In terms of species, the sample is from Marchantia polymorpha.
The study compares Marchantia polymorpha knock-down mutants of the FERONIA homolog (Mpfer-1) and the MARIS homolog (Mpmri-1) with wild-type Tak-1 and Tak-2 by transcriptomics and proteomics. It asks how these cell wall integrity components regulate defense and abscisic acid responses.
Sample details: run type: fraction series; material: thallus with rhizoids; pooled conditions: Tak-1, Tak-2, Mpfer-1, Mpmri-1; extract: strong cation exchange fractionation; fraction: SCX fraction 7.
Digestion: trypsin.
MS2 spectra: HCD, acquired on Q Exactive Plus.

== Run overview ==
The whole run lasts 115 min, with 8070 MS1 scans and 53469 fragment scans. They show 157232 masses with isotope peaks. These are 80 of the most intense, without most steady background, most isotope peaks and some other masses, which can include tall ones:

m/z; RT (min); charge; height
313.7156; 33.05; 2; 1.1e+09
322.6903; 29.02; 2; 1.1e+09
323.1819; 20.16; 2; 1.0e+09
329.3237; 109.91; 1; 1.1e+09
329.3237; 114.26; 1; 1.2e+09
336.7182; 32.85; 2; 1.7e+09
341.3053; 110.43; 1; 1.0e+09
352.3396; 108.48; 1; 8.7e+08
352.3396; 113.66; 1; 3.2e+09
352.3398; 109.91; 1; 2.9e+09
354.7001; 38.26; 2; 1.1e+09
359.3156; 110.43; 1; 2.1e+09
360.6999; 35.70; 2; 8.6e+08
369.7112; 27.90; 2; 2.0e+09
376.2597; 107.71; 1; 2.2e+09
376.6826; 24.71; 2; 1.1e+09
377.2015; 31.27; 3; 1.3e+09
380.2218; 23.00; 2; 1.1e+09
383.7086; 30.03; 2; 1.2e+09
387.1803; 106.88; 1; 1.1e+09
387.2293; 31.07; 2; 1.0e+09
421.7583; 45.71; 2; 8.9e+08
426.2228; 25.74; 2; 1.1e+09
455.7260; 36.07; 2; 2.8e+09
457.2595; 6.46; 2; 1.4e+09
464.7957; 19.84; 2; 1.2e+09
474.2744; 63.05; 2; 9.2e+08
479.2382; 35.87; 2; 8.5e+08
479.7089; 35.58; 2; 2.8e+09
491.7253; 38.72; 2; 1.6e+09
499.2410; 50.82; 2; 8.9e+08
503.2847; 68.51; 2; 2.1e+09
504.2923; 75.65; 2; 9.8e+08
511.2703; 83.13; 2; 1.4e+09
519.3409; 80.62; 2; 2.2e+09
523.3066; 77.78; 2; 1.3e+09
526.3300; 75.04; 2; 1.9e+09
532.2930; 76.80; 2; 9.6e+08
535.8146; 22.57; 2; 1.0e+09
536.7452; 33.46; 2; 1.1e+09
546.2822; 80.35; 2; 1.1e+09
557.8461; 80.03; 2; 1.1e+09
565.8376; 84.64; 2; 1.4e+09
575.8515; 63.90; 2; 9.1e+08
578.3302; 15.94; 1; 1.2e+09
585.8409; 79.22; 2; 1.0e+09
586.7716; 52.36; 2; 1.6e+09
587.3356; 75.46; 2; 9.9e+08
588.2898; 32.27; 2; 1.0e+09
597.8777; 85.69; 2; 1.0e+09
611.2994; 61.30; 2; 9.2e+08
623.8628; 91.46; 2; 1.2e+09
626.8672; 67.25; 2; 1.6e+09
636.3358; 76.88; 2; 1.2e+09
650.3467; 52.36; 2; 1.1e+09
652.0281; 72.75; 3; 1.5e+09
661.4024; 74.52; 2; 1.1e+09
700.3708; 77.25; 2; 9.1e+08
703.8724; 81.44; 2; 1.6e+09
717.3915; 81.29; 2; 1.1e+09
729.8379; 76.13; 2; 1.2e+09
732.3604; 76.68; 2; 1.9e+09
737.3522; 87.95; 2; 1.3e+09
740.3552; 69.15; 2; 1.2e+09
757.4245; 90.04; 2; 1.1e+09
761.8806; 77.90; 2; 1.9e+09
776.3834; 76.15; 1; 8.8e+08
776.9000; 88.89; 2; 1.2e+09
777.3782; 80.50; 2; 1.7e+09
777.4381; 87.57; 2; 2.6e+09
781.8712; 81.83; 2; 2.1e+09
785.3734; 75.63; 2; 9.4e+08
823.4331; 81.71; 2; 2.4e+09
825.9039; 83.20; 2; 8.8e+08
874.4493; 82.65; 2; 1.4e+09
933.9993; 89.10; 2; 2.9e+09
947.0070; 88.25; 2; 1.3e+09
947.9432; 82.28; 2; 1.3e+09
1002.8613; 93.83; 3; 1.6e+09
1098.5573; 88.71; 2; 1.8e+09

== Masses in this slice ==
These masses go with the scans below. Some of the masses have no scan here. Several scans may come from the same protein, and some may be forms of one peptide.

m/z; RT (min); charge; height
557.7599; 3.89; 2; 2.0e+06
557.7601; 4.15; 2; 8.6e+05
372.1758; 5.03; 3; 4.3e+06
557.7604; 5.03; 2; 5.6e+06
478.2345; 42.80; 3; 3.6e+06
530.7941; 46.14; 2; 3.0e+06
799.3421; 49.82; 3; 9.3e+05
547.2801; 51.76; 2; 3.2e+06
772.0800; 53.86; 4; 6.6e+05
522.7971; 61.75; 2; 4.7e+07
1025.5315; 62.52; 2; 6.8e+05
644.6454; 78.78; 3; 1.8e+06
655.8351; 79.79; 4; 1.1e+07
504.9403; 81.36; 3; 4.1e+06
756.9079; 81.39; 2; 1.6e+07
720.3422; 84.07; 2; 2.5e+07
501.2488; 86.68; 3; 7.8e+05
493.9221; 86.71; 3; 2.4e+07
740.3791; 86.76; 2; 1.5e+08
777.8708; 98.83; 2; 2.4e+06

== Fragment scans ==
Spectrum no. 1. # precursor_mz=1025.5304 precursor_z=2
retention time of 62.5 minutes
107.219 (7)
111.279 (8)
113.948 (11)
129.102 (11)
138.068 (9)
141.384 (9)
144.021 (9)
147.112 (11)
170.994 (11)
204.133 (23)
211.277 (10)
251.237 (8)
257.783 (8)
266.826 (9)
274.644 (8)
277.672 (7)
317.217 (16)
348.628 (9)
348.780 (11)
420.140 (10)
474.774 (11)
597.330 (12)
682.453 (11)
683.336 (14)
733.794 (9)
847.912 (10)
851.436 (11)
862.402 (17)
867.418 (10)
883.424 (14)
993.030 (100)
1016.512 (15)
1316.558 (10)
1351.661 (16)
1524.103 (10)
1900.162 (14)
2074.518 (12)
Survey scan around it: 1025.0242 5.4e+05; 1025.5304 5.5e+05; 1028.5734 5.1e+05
Likeliest peptide: no peptide assigned

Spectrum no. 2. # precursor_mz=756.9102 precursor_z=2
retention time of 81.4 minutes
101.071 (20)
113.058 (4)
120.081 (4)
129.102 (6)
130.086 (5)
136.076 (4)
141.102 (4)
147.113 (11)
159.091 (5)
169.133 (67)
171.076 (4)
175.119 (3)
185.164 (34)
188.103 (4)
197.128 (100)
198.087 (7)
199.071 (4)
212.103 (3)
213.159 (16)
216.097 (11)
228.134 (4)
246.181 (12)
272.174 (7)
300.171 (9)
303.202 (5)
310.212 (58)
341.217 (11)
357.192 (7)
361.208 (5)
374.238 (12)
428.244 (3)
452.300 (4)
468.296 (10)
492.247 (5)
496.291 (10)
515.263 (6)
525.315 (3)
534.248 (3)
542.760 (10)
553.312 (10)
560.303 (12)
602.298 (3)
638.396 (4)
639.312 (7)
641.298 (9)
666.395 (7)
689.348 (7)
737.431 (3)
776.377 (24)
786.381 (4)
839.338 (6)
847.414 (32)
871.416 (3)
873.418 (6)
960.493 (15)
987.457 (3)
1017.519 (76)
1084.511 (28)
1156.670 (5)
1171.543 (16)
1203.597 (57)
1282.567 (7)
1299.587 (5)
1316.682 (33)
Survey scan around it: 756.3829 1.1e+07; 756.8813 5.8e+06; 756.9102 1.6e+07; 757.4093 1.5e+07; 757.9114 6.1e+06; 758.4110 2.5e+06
Likeliest peptide: PVLWGLASEGEAGVK
Probability: 0.99
Other possibilities: none close
Explained peaks: 129.102 -> y1-H2O+, 130.086 -> y1-NH3+, 147.113 -> y1+, 159.091 -> immonium W, 169.133 -> a2+, 185.164 -> internal VL-CO, 197.128 -> b2+, 213.159 -> internal VL, 228.134 -> internal AGV, 246.181 -> y2+, 272.174 -> internal LW-CO, 300.171 -> internal LW, 303.202 -> y3+, 310.212 -> b3+, 357.192 -> internal LWG, 374.238 -> y4+, 468.296 -> a4+, 496.291 -> b4+, 525.315 -> a5+, 553.312 -> b5+, 560.303 -> y6+, 602.298 -> y12++, 666.395 -> b6+, 689.348 -> y7+, 737.431 -> b7+, 776.377 -> y8+, 847.414 -> y9+, 960.493 -> y10+, 1017.519 -> y11+, 1203.597 -> y12+, 1316.682 -> y13+

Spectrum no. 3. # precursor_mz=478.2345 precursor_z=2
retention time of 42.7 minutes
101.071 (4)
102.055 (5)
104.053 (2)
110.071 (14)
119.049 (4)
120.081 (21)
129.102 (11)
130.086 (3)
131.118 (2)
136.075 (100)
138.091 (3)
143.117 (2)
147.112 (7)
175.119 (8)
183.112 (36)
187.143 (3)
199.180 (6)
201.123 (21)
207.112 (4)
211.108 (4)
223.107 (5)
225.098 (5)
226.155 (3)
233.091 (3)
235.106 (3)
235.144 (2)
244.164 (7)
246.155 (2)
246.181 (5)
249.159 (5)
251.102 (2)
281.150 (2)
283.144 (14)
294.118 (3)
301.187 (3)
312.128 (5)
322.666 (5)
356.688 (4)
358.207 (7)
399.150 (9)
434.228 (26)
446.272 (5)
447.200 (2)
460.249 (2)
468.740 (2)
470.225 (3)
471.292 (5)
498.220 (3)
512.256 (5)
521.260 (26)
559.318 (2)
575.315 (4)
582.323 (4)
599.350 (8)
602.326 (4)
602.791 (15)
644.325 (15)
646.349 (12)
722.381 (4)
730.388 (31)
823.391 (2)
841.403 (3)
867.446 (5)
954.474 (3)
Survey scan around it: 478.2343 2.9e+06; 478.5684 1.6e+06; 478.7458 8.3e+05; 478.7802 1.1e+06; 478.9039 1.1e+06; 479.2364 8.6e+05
Likeliest peptide: no confident match

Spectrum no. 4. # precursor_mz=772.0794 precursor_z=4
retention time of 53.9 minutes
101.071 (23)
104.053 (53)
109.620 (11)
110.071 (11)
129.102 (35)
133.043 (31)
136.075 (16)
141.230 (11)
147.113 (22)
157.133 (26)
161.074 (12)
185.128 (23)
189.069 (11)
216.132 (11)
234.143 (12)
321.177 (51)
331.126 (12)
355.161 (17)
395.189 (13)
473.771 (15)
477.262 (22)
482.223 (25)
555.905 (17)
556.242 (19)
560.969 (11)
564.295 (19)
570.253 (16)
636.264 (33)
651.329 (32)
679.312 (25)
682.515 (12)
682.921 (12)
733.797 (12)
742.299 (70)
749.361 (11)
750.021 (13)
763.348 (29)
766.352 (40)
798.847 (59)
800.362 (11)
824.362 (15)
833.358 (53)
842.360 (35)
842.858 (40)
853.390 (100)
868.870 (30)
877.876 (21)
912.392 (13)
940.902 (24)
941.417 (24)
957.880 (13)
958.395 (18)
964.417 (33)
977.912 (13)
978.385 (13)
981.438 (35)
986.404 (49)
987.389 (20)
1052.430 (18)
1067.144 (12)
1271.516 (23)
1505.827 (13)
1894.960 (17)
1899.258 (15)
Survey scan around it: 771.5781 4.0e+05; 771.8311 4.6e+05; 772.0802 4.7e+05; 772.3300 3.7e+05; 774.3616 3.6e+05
Likeliest peptide: TSLDNHYHTSDPDLSAC[+57.0215]GMQSDSSGVSSK selected as M+2
Probability: 0.99
Other possibilities: none close
Explained peaks: 101.071 -> immonium Q, 104.053 -> immonium M, 110.071 -> immonium H, 129.102 -> y1-H2O+, 133.043 -> immonium C(cam), 136.075 -> immonium Y, 147.113 -> y1+, 161.074 -> internal GM-CO, 189.069 -> internal GM, 216.132 -> y2-H2O+, 234.143 -> y2+, 321.177 -> y3+, 477.262 -> y5+, 482.223 -> y10-H2O++, 564.295 -> y6+, 636.264 -> b11++, 651.329 -> y7+, 733.797 -> b13-NH3++, 742.299 -> b13++, 766.352 -> y8+, 798.847 -> b14++, 833.358 -> b15-H2O++, 842.360 -> b15++, 842.858 -> b15++ M+1, 853.390 -> y9+, 868.870 -> b16-H2O++, 877.876 -> b16++, 957.880 -> b17++, 964.417 -> y19++, 981.438 -> y10+, 986.404 -> b18++, 1052.430 -> b9-NH3+, 1271.516 -> b11+

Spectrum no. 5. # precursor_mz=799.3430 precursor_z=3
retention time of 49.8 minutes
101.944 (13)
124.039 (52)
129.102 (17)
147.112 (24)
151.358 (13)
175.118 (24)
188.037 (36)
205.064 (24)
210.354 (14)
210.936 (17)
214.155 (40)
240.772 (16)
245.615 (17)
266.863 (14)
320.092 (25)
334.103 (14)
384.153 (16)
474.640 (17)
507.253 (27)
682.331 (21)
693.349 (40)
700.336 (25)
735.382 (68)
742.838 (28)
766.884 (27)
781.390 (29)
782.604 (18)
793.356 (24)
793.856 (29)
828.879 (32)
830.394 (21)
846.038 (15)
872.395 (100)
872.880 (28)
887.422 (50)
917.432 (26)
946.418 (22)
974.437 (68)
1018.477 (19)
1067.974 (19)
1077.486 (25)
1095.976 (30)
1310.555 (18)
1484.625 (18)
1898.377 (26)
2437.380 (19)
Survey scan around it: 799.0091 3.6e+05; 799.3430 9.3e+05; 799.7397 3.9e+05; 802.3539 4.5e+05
Likeliest peptide: GM[+15.9949]DGAGFSATSSEYTSHSVSTSGR selected as M+1
Probability: 0.99
Other possibilities: none close
Explained peaks: 175.118 -> y1+, 205.064 -> b2+, 245.615 -> y5-NH3++, 320.092 -> b3+, 384.153 -> b5-CH4SO+, 507.253 -> y5+, 693.349 -> y7+, 742.838 -> y14++, 793.356 -> y15++, 793.856 -> y15++ M+1, 828.879 -> y16++, 872.395 -> y17++, 917.432 -> y9+, 974.437 -> y19++, 1018.477 -> y10+, 1095.976 -> y22++

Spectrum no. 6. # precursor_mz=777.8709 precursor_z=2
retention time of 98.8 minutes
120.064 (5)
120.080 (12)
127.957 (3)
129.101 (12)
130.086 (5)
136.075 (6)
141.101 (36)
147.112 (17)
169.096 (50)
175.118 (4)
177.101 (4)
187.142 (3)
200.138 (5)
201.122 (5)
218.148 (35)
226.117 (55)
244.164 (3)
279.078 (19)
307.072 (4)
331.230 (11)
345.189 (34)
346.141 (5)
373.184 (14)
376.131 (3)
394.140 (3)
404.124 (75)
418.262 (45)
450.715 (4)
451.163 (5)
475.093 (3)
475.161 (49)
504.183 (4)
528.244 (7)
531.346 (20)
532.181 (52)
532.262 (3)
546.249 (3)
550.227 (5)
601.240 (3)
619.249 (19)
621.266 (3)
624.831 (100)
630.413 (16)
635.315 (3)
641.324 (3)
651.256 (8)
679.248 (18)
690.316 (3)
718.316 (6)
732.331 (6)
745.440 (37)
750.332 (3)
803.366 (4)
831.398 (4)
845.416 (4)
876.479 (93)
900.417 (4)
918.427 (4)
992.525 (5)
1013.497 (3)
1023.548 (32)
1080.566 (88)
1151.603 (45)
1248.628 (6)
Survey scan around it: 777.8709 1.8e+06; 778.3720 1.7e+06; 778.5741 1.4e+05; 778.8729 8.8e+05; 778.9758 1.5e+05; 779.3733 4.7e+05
Likeliest peptide: C[+39.9949]YPAGFMDVISIAK
Probability: 0.75
Other possibilities: none close
Explained peaks: 120.080 -> immonium F, 129.101 -> y1-H2O+, 130.086 -> y1-NH3+, 136.075 -> immonium Y, 141.101 -> internal PA-CO, 147.112 -> y1+, 169.096 -> internal PA, 200.138 -> y2-H2O+, 201.122 -> y2-NH3+, 218.148 -> y2+, 226.117 -> internal PAG, 279.078 -> a2+, 307.072 -> b2+, 331.230 -> y3+, 346.141 -> internal MDV, 373.184 -> internal PAGF, 376.131 -> a3+, 394.140 -> internal FMD, 404.124 -> b3+, 418.262 -> y4+, 451.163 -> internal GFMD, 475.161 -> b4+, 504.183 -> a5+, 531.346 -> y5+, 532.181 -> b5+, 619.249 -> internal PAGFMD, 624.831 -> y12++, 630.413 -> y6+, 651.256 -> a6+, 679.248 -> b6+, 745.440 -> y7+, 876.479 -> y8+, 1023.548 -> y9+, 1080.566 -> y10+, 1151.603 -> y11+

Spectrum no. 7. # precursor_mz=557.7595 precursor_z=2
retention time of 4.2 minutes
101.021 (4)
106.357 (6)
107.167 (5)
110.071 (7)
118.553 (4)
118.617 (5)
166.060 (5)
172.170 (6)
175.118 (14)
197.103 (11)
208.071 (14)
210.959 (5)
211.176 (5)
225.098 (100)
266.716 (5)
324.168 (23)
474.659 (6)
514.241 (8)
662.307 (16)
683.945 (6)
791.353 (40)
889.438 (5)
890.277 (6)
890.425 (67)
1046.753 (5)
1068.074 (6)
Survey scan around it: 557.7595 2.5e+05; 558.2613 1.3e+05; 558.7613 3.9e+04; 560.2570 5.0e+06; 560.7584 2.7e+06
Likeliest peptide: SHVQ[+0.9840]TEQER
Probability: 0.98
Other possibilities: none close
Explained peaks: 110.071 -> immonium H, 175.118 -> y1+, 197.103 -> a2+, 225.098 -> b2+, 324.168 -> b3+, 514.241 -> y8++, 662.307 -> y5+, 791.353 -> y6+, 890.425 -> y7+

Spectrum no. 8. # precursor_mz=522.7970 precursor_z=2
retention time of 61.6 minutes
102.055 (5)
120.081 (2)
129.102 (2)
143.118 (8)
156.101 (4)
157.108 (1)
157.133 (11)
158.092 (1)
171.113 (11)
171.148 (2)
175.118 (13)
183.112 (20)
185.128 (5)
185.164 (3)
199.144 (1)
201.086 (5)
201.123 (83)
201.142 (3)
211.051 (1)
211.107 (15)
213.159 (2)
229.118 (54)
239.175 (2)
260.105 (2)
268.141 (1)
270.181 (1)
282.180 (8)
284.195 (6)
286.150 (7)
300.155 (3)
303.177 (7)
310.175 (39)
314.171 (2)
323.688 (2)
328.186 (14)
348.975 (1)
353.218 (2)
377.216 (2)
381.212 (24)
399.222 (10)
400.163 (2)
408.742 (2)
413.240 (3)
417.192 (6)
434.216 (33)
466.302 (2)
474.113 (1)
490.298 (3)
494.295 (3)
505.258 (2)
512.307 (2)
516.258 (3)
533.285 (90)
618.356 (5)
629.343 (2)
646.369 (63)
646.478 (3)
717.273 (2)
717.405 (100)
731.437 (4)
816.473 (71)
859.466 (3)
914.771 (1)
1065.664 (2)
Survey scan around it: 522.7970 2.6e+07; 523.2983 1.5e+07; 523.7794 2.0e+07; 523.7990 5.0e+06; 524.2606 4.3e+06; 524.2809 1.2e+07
Likeliest peptide: EVVAIVMQR
Probability: 0.99
Other possibilities: none close
Explained peaks: 102.055 -> a1+, 143.118 -> internal VA-CO, 157.108 -> y1-H2O+, 157.133 -> internal AI-CO, 158.092 -> y1-NH3+, 171.113 -> internal VA, 171.148 -> internal VV-CO, 175.118 -> y1+, 185.128 -> internal AI, 185.164 -> internal IV-CO, 199.144 -> internal VV, 201.123 -> a2+, 211.107 -> b2-H2O+, 213.159 -> internal IV, 229.118 -> b2+, 260.105 -> internal MQ, 270.181 -> internal VVA, 284.195 -> internal VAI, 286.150 -> y2-NH3+, 303.177 -> y2+, 310.175 -> b3-H2O+, 323.688 -> y5++, 328.186 -> b3+, 381.212 -> b4-H2O+, 399.222 -> b4+, 408.742 -> y7++, 417.192 -> y3-NH3+, 434.216 -> y3+, 494.295 -> b5-H2O+, 512.307 -> b5+, 516.258 -> y4-NH3+, 533.285 -> y4+, 629.343 -> y5-NH3+, 646.369 -> y5+, 717.405 -> y6+, 816.473 -> y7+

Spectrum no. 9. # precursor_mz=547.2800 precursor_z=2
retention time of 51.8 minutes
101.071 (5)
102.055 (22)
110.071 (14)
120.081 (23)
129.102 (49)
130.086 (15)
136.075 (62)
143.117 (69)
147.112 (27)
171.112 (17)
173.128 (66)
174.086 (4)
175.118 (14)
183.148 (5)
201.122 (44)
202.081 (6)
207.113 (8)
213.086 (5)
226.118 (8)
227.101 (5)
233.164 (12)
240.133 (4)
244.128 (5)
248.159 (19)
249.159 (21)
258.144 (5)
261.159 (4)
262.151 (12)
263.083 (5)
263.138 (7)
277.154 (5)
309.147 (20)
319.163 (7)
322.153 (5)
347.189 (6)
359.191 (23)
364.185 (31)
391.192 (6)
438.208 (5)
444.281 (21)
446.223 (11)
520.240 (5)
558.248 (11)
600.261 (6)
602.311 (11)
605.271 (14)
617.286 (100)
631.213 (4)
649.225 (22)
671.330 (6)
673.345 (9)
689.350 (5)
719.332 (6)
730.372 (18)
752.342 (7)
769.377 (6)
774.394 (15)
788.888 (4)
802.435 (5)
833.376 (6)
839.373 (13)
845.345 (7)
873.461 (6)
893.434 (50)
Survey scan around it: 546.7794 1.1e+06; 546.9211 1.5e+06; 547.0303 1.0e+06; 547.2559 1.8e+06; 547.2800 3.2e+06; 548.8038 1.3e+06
Likeliest peptide: SIYIPEESR
Probability: 0.99
Other possibilities: none close
Explained peaks: 102.055 -> immonium E, 136.075 -> immonium Y, 173.128 -> a2+, 175.118 -> y1+, 201.122 -> b2+, 227.101 -> internal PE, 249.159 -> internal IY-CO, 262.151 -> y2+, 277.154 -> internal IY, 309.147 -> y5++, 364.185 -> b3+, 391.192 -> y3+, 520.240 -> y4+, 600.261 -> y5-NH3+, 617.286 -> y5+, 730.372 -> y6+, 893.434 -> y7+
Likely co-fragmented peptide: NKDAELESFEEAEK, charge 3, m/z 546.92; its peaks: 147.112 -> y1+, 347.189 -> y3+, 558.248 -> b5+, 671.330 -> b6+, 752.342 -> y6+, 839.373 -> y7+

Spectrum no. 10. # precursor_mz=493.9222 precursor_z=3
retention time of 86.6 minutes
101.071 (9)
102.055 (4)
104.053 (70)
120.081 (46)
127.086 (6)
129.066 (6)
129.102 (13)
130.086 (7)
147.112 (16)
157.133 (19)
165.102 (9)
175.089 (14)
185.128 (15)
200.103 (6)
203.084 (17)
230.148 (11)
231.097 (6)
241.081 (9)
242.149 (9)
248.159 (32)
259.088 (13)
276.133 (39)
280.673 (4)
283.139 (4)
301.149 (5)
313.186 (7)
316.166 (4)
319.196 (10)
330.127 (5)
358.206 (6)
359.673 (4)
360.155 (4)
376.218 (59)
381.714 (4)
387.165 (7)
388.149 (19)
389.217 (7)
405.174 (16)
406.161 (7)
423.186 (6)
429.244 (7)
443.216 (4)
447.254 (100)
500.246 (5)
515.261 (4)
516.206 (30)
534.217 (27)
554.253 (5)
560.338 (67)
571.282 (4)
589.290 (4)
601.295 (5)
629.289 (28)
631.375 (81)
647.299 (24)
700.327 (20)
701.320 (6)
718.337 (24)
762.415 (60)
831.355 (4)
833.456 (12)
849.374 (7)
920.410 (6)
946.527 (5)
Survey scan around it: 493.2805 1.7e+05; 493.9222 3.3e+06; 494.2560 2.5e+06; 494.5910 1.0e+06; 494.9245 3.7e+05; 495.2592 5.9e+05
Likeliest peptide: EEFQLAMALAGATK
Probability: 0.99
Other possibilities: none close
Explained peaks: 101.071 -> immonium Q, 102.055 -> a1+, 104.053 -> immonium M, 120.081 -> immonium F, 129.066 -> internal AG, 129.102 -> y1-H2O+, 130.086 -> y1-NH3+, 147.112 -> y1+, 157.133 -> internal LA-CO, 175.089 -> internal AM-CO, 185.128 -> internal LA, 200.103 -> internal AGA, 203.084 -> internal AM, 230.148 -> y2-H2O+, 231.097 -> a2+, 241.081 -> b2-H2O+, 242.149 -> internal QL, 248.159 -> y2+, 259.088 -> b2+, 276.133 -> internal FQ, 280.673 -> y6++, 301.149 -> internal AGAT, 313.186 -> internal QLA, 316.166 -> internal LAM, 319.196 -> y3+, 358.206 -> y4-H2O+, 376.218 -> y4+, 381.714 -> y8++, 387.165 -> internal EFQ-H2O, 388.149 -> b3-H2O+, 389.217 -> internal FQL, 405.174 -> internal EFQ, 406.161 -> b3+, 429.244 -> y5-H2O+, 447.254 -> y5+, 516.206 -> b4-H2O+, 534.217 -> b4+, 560.338 -> y6+, 629.289 -> b5-H2O+, 631.375 -> y7+, 647.299 -> b5+, 700.327 -> b6-H2O+, 718.337 -> b6+, 762.415 -> y8+, 833.456 -> y9+, 849.374 -> b7+, 920.410 -> b8+, 946.527 -> y10+

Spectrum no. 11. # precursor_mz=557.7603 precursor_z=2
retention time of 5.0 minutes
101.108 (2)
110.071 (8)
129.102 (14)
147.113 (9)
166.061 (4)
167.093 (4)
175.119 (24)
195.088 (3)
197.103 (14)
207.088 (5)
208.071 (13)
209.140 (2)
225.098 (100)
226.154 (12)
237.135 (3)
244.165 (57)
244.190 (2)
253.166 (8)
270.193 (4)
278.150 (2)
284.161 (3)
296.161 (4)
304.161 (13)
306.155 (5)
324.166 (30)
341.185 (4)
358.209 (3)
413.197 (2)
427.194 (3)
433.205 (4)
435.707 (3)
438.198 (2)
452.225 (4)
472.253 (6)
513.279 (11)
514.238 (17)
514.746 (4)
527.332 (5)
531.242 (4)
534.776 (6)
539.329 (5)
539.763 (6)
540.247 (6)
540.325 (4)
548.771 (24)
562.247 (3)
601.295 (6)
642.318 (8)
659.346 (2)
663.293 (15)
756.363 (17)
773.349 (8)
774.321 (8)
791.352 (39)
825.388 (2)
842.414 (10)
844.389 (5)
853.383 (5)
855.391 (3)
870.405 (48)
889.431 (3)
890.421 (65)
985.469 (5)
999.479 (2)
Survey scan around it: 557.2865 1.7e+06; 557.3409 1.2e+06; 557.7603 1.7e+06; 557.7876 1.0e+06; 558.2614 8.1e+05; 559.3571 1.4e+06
The same precursor as scan 7. A modification may sit on another residue here, which would move the fragments between the two sites. The peaks in common include scan 7's b2+, b3+, y1+, y6+, y7+ and y8++.
Likeliest peptide: SHVQTEQ[+0.9840]ER
Probability: 0.99
Other possibilities: none close
Explained peaks: 110.071 -> immonium H, 175.119 -> y1+, 197.103 -> a2+, 207.088 -> b2-H2O+, 209.140 -> internal HV-CO, 225.098 -> b2+, 237.135 -> internal HV, 304.161 -> y2+, 306.155 -> b3-H2O+, 324.166 -> b3+, 433.205 -> y3+, 452.225 -> b4+, 514.238 -> y8++, 562.247 -> y4+, 663.293 -> y5+, 773.349 -> y6-H2O+, 774.321 -> y6-NH3+, 791.352 -> y6+, 890.421 -> y7+

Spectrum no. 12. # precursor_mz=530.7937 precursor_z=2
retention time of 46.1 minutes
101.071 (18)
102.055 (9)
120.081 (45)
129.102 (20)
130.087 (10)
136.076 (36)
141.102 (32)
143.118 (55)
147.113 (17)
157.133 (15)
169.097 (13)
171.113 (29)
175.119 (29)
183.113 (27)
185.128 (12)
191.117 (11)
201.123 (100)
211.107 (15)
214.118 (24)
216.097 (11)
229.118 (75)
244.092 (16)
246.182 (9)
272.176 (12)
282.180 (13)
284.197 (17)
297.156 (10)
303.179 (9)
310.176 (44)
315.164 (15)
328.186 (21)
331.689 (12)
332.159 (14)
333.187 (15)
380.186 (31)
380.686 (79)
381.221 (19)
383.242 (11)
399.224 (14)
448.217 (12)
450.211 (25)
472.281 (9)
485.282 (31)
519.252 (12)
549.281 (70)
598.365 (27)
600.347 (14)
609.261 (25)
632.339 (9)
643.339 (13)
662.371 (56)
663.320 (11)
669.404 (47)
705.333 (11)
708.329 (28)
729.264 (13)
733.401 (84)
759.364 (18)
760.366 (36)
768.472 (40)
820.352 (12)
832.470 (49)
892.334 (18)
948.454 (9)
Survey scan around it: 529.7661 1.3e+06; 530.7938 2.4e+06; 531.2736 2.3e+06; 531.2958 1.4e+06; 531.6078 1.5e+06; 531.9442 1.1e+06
Relative to scan 8, this peptide measures about 15.99 Da heavier. Shared peaks include that scan's b2+, b3+, b4+, y1+ and y2+. Moved by the same mass, divided by the ion's charge: scan 8's y3+ to 450.211, y4+ to 549.281, y5+ to 662.371, y5++ to 331.689, y6+ to 733.401.
Likeliest peptide: EVVAIVM[+15.9949]QR
Probability: 0.99
Other possibilities: none close
Explained peaks: 101.071 -> immonium Q, 102.055 -> a1+, 175.119 -> y1+, 201.123 -> a2+, 211.107 -> b2-H2O+, 229.118 -> b2+, 284.197 -> internal VAI, 303.179 -> y2+, 310.176 -> b3-H2O+, 328.186 -> b3+, 331.689 -> y5++, 399.224 -> b4+, 450.211 -> y3+, 485.282 -> y4-CH4SO+, 549.281 -> y4+, 598.365 -> y5-CH4SO+, 662.371 -> y5+, 669.404 -> y6-CH4SO+, 733.401 -> y6+, 768.472 -> y7-CH4SO+, 832.470 -> y7+

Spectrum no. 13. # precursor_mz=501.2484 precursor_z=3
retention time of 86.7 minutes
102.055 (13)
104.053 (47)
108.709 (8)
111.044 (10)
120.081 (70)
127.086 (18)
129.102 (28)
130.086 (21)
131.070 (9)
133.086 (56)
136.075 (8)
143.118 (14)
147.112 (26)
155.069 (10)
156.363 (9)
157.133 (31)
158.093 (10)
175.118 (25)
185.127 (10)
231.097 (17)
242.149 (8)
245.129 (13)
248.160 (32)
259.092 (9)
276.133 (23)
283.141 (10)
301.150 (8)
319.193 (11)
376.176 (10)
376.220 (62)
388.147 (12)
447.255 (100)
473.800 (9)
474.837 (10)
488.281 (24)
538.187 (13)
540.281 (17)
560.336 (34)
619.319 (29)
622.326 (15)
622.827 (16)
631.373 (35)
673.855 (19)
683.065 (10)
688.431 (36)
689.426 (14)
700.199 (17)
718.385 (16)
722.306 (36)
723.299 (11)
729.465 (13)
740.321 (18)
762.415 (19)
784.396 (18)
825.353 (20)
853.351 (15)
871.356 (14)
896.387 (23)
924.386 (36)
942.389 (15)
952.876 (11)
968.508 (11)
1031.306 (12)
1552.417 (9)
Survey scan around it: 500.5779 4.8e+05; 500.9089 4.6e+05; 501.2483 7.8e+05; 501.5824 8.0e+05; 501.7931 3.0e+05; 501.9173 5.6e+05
Likeliest peptide: unidentified

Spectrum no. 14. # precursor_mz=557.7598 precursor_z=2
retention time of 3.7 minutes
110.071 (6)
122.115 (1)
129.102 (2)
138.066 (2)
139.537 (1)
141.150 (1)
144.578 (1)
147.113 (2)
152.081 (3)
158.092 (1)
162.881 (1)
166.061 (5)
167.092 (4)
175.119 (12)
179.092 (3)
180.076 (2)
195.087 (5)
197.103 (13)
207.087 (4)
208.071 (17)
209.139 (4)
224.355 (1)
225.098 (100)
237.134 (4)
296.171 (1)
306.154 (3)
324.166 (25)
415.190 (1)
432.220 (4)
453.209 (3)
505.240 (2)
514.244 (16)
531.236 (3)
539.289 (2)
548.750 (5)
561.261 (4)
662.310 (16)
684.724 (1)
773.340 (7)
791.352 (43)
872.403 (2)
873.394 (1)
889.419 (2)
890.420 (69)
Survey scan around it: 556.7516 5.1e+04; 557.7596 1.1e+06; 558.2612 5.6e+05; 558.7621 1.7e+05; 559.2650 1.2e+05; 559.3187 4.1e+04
The same precursor as scan 7. Shared peaks include that scan's b2+, b3+, y1+, y5+, y6+, y7+ and y8++.
Likeliest peptide: SHVQ[+0.9840]TEQER
Probability: 0.99
Other possibilities: none close
Explained peaks: 110.071 -> immonium H, 158.092 -> y1-NH3+, 175.119 -> y1+, 197.103 -> a2+, 207.087 -> b2-H2O+, 209.139 -> internal HV-CO, 225.098 -> b2+, 237.134 -> internal HV, 296.171 -> a3+, 306.154 -> b3-H2O+, 324.166 -> b3+, 415.190 -> y3-NH3+, 432.220 -> y3+, 453.209 -> b4+, 505.240 -> y8-H2O++, 514.244 -> y8++, 548.750 -> prec-H2O++, 561.261 -> y4+, 662.310 -> y5+, 773.340 -> y6-H2O+, 791.352 -> y6+, 872.403 -> y7-H2O+, 873.394 -> y7-NH3+, 890.420 -> y7+

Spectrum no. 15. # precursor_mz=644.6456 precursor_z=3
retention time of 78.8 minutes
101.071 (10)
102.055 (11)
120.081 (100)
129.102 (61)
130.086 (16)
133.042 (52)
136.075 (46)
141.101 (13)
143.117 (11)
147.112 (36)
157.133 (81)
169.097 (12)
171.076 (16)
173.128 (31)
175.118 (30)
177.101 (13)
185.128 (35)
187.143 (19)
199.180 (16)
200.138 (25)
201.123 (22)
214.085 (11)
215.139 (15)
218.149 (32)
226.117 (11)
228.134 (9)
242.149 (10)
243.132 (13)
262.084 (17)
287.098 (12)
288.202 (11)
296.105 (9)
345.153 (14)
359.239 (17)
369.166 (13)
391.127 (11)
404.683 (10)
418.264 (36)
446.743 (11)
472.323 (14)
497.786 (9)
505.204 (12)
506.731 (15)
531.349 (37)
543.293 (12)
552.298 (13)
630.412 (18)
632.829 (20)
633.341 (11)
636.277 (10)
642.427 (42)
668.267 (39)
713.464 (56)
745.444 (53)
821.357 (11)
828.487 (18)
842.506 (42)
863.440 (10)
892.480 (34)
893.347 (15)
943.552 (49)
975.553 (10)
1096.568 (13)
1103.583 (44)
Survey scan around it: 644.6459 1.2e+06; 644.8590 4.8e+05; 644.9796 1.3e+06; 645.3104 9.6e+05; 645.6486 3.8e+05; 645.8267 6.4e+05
Likeliest peptide: TDKC[+57.0215]YPAGFM[+15.9949]DVISIAK
Probability: 0.99
Other possibilities: none close
Explained peaks: 120.081 -> immonium F, 129.102 -> y1-H2O+, 130.086 -> y1-NH3+, 133.042 -> immonium C(cam), 136.075 -> immonium Y, 147.112 -> y1+, 200.138 -> y2-H2O+, 201.123 -> y2-NH3+, 218.149 -> y2+, 226.117 -> internal PAG, 418.264 -> y4+, 446.743 -> y8++, 505.204 -> b4+, 531.349 -> y5+, 630.412 -> y6+, 632.829 -> y12++, 668.267 -> b5+, 745.444 -> y7+, 892.480 -> y8+, 975.553 -> y9-CH4SO+, 1096.568 -> y10+
Likely co-fragmented peptide: AIC[+57.0215]TEAGLLALR, charge 2, m/z 644.36; its peaks: 175.118 -> y1+, 185.128 -> b2+, 288.202 -> y2+, 359.239 -> y3+, 472.323 -> y4+, 642.427 -> y6+, 713.464 -> y7+, 842.506 -> y8+, 943.552 -> y9+, 1103.583 -> y10+

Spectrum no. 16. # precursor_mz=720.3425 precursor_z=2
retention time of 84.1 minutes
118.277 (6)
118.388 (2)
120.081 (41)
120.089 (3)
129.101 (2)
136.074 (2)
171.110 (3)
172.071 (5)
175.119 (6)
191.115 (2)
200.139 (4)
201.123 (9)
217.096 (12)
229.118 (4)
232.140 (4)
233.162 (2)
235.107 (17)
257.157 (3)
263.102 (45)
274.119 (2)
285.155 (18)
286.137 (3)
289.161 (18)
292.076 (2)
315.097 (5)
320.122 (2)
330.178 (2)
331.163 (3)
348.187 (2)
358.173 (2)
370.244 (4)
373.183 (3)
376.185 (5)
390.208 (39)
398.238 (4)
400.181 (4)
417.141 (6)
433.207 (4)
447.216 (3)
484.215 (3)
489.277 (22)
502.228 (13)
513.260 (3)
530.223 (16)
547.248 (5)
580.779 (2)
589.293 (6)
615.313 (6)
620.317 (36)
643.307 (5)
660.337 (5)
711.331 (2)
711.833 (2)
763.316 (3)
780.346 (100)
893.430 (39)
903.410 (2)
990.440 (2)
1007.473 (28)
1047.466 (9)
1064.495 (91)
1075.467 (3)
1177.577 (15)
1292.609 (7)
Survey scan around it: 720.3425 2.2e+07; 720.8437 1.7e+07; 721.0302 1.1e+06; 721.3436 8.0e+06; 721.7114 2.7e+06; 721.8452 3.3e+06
Likeliest peptide: FDIGNLC[+57.0215]MVTGGR
Probability: 0.99
Other possibilities: none close
Explained peaks: 120.081 -> immonium F, 171.110 -> internal IG, 172.071 -> internal GN, 175.119 -> y1+, 201.123 -> internal VT, 229.118 -> internal DI, 232.140 -> y2+, 235.107 -> a2+, 263.102 -> b2+, 274.119 -> internal LC[+57.0215], 285.155 -> internal IGN, 286.137 -> internal DIG, 289.161 -> y3+, 292.076 -> internal C[+57.0215]M, 348.187 -> a3+, 358.173 -> b3-H2O+, 373.183 -> y4-NH3+, 376.185 -> b3+, 390.208 -> y4+, 398.238 -> internal IGNL, 400.181 -> internal DIGN, 433.207 -> b4+, 447.216 -> y8++, 489.277 -> y5+, 530.223 -> b5-NH3+, 547.248 -> b5+, 580.779 -> y11-NH3++, 589.293 -> y11++, 620.317 -> y6+, 643.307 -> b6-NH3+, 660.337 -> b6+, 711.331 -> prec-H2O++, 711.833 -> prec-NH3++, 763.316 -> y7-NH3+, 780.346 -> y7+, 893.430 -> y8+, 990.440 -> y9-NH3+, 1007.473 -> y9+, 1047.466 -> y10-NH3+, 1064.495 -> y10+, 1177.577 -> y11+, 1292.609 -> y12+

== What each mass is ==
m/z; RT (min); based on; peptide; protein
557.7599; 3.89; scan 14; SHVQ[+0.9840]TEQER; (S)-2-hydroxy-acid oxidase (A0AAF6AK88)
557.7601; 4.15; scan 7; SHVQ[+0.9840]TEQER; (S)-2-hydroxy-acid oxidase (A0AAF6AK88)
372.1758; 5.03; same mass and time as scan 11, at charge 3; SHVQTEQ[+0.9840]ER; (S)-2-hydroxy-acid oxidase (A0AAF6AK88)
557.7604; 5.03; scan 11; SHVQTEQ[+0.9840]ER; (S)-2-hydroxy-acid oxidase (A0AAF6AK88)
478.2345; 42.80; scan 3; unlabelled; -
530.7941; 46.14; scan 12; EVVAIVM[+15.9949]QR; 40S ribosomal protein S4 (A0A176W437)
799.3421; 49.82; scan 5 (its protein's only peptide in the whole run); GM[+15.9949]DGAGFSATSSEYTSHSVSTSGR selected as M+1; BAR domain-containing protein (A0A176W0Q8) (rests on one peptide)
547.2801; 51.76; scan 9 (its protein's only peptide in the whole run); SIYIPEESR; Molybdate-anion transporter (A0A176WLR1) (rests on one peptide)
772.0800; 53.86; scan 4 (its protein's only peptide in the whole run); TSLDNHYHTSDPDLSAC[+57.0215]GMQSDSSGVSSK selected as M+2; BAR domain-containing protein (A0A176W0Q8) (rests on one peptide)
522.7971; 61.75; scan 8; EVVAIVMQR; 40S ribosomal protein S4 (A0A176W437)
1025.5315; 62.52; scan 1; unlabelled; -
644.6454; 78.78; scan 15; TDKC[+57.0215]YPAGFM[+15.9949]DVISIAK; 40S ribosomal protein S4 (A0A176W437)
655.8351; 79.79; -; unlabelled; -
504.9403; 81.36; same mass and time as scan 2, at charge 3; PVLWGLASEGEAGVK; (S)-2-hydroxy-acid oxidase (A0AAF6AK88)
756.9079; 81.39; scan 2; PVLWGLASEGEAGVK; (S)-2-hydroxy-acid oxidase (A0AAF6AK88)
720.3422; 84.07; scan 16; FDIGNLC[+57.0215]MVTGGR; 40S ribosomal protein S4 (A0A176W437)
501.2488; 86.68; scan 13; unlabelled; -
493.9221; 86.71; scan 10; EEFQLAMALAGATK; (S)-2-hydroxy-acid oxidase (A0AAF6AK88)
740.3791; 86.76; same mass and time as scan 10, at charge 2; EEFQLAMALAGATK; (S)-2-hydroxy-acid oxidase (A0AAF6AK88)
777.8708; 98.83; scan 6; C[+39.9949]YPAGFMDVISIAK (uncertain); 40S ribosomal protein S4 (A0A176W437), if the peptide is right

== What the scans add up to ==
- Scans 2, 7, 10, 11 and 14: 3 peptides of (S)-2-hydroxy-acid oxidase (Mp_1g01210, A0AAF6AK88). These scans cover residues 315-329, 337-350 and 357-365 of its 378 residues.
- Scans 4 and 5: 2 peptides of BAR domain-containing protein (AXG93_4368s2360, A0A176W0Q8). These scans cover residues 482-534 of its 909 residues.
- Scans 8, 12, 15 and 16: 3 peptides of 40S ribosomal protein S4 (AXG93_2167s1280, A0A176W437). These scans cover residues 60-68, 78-94 and 175-187 of its 263 residues. Scan 6 may belong here too.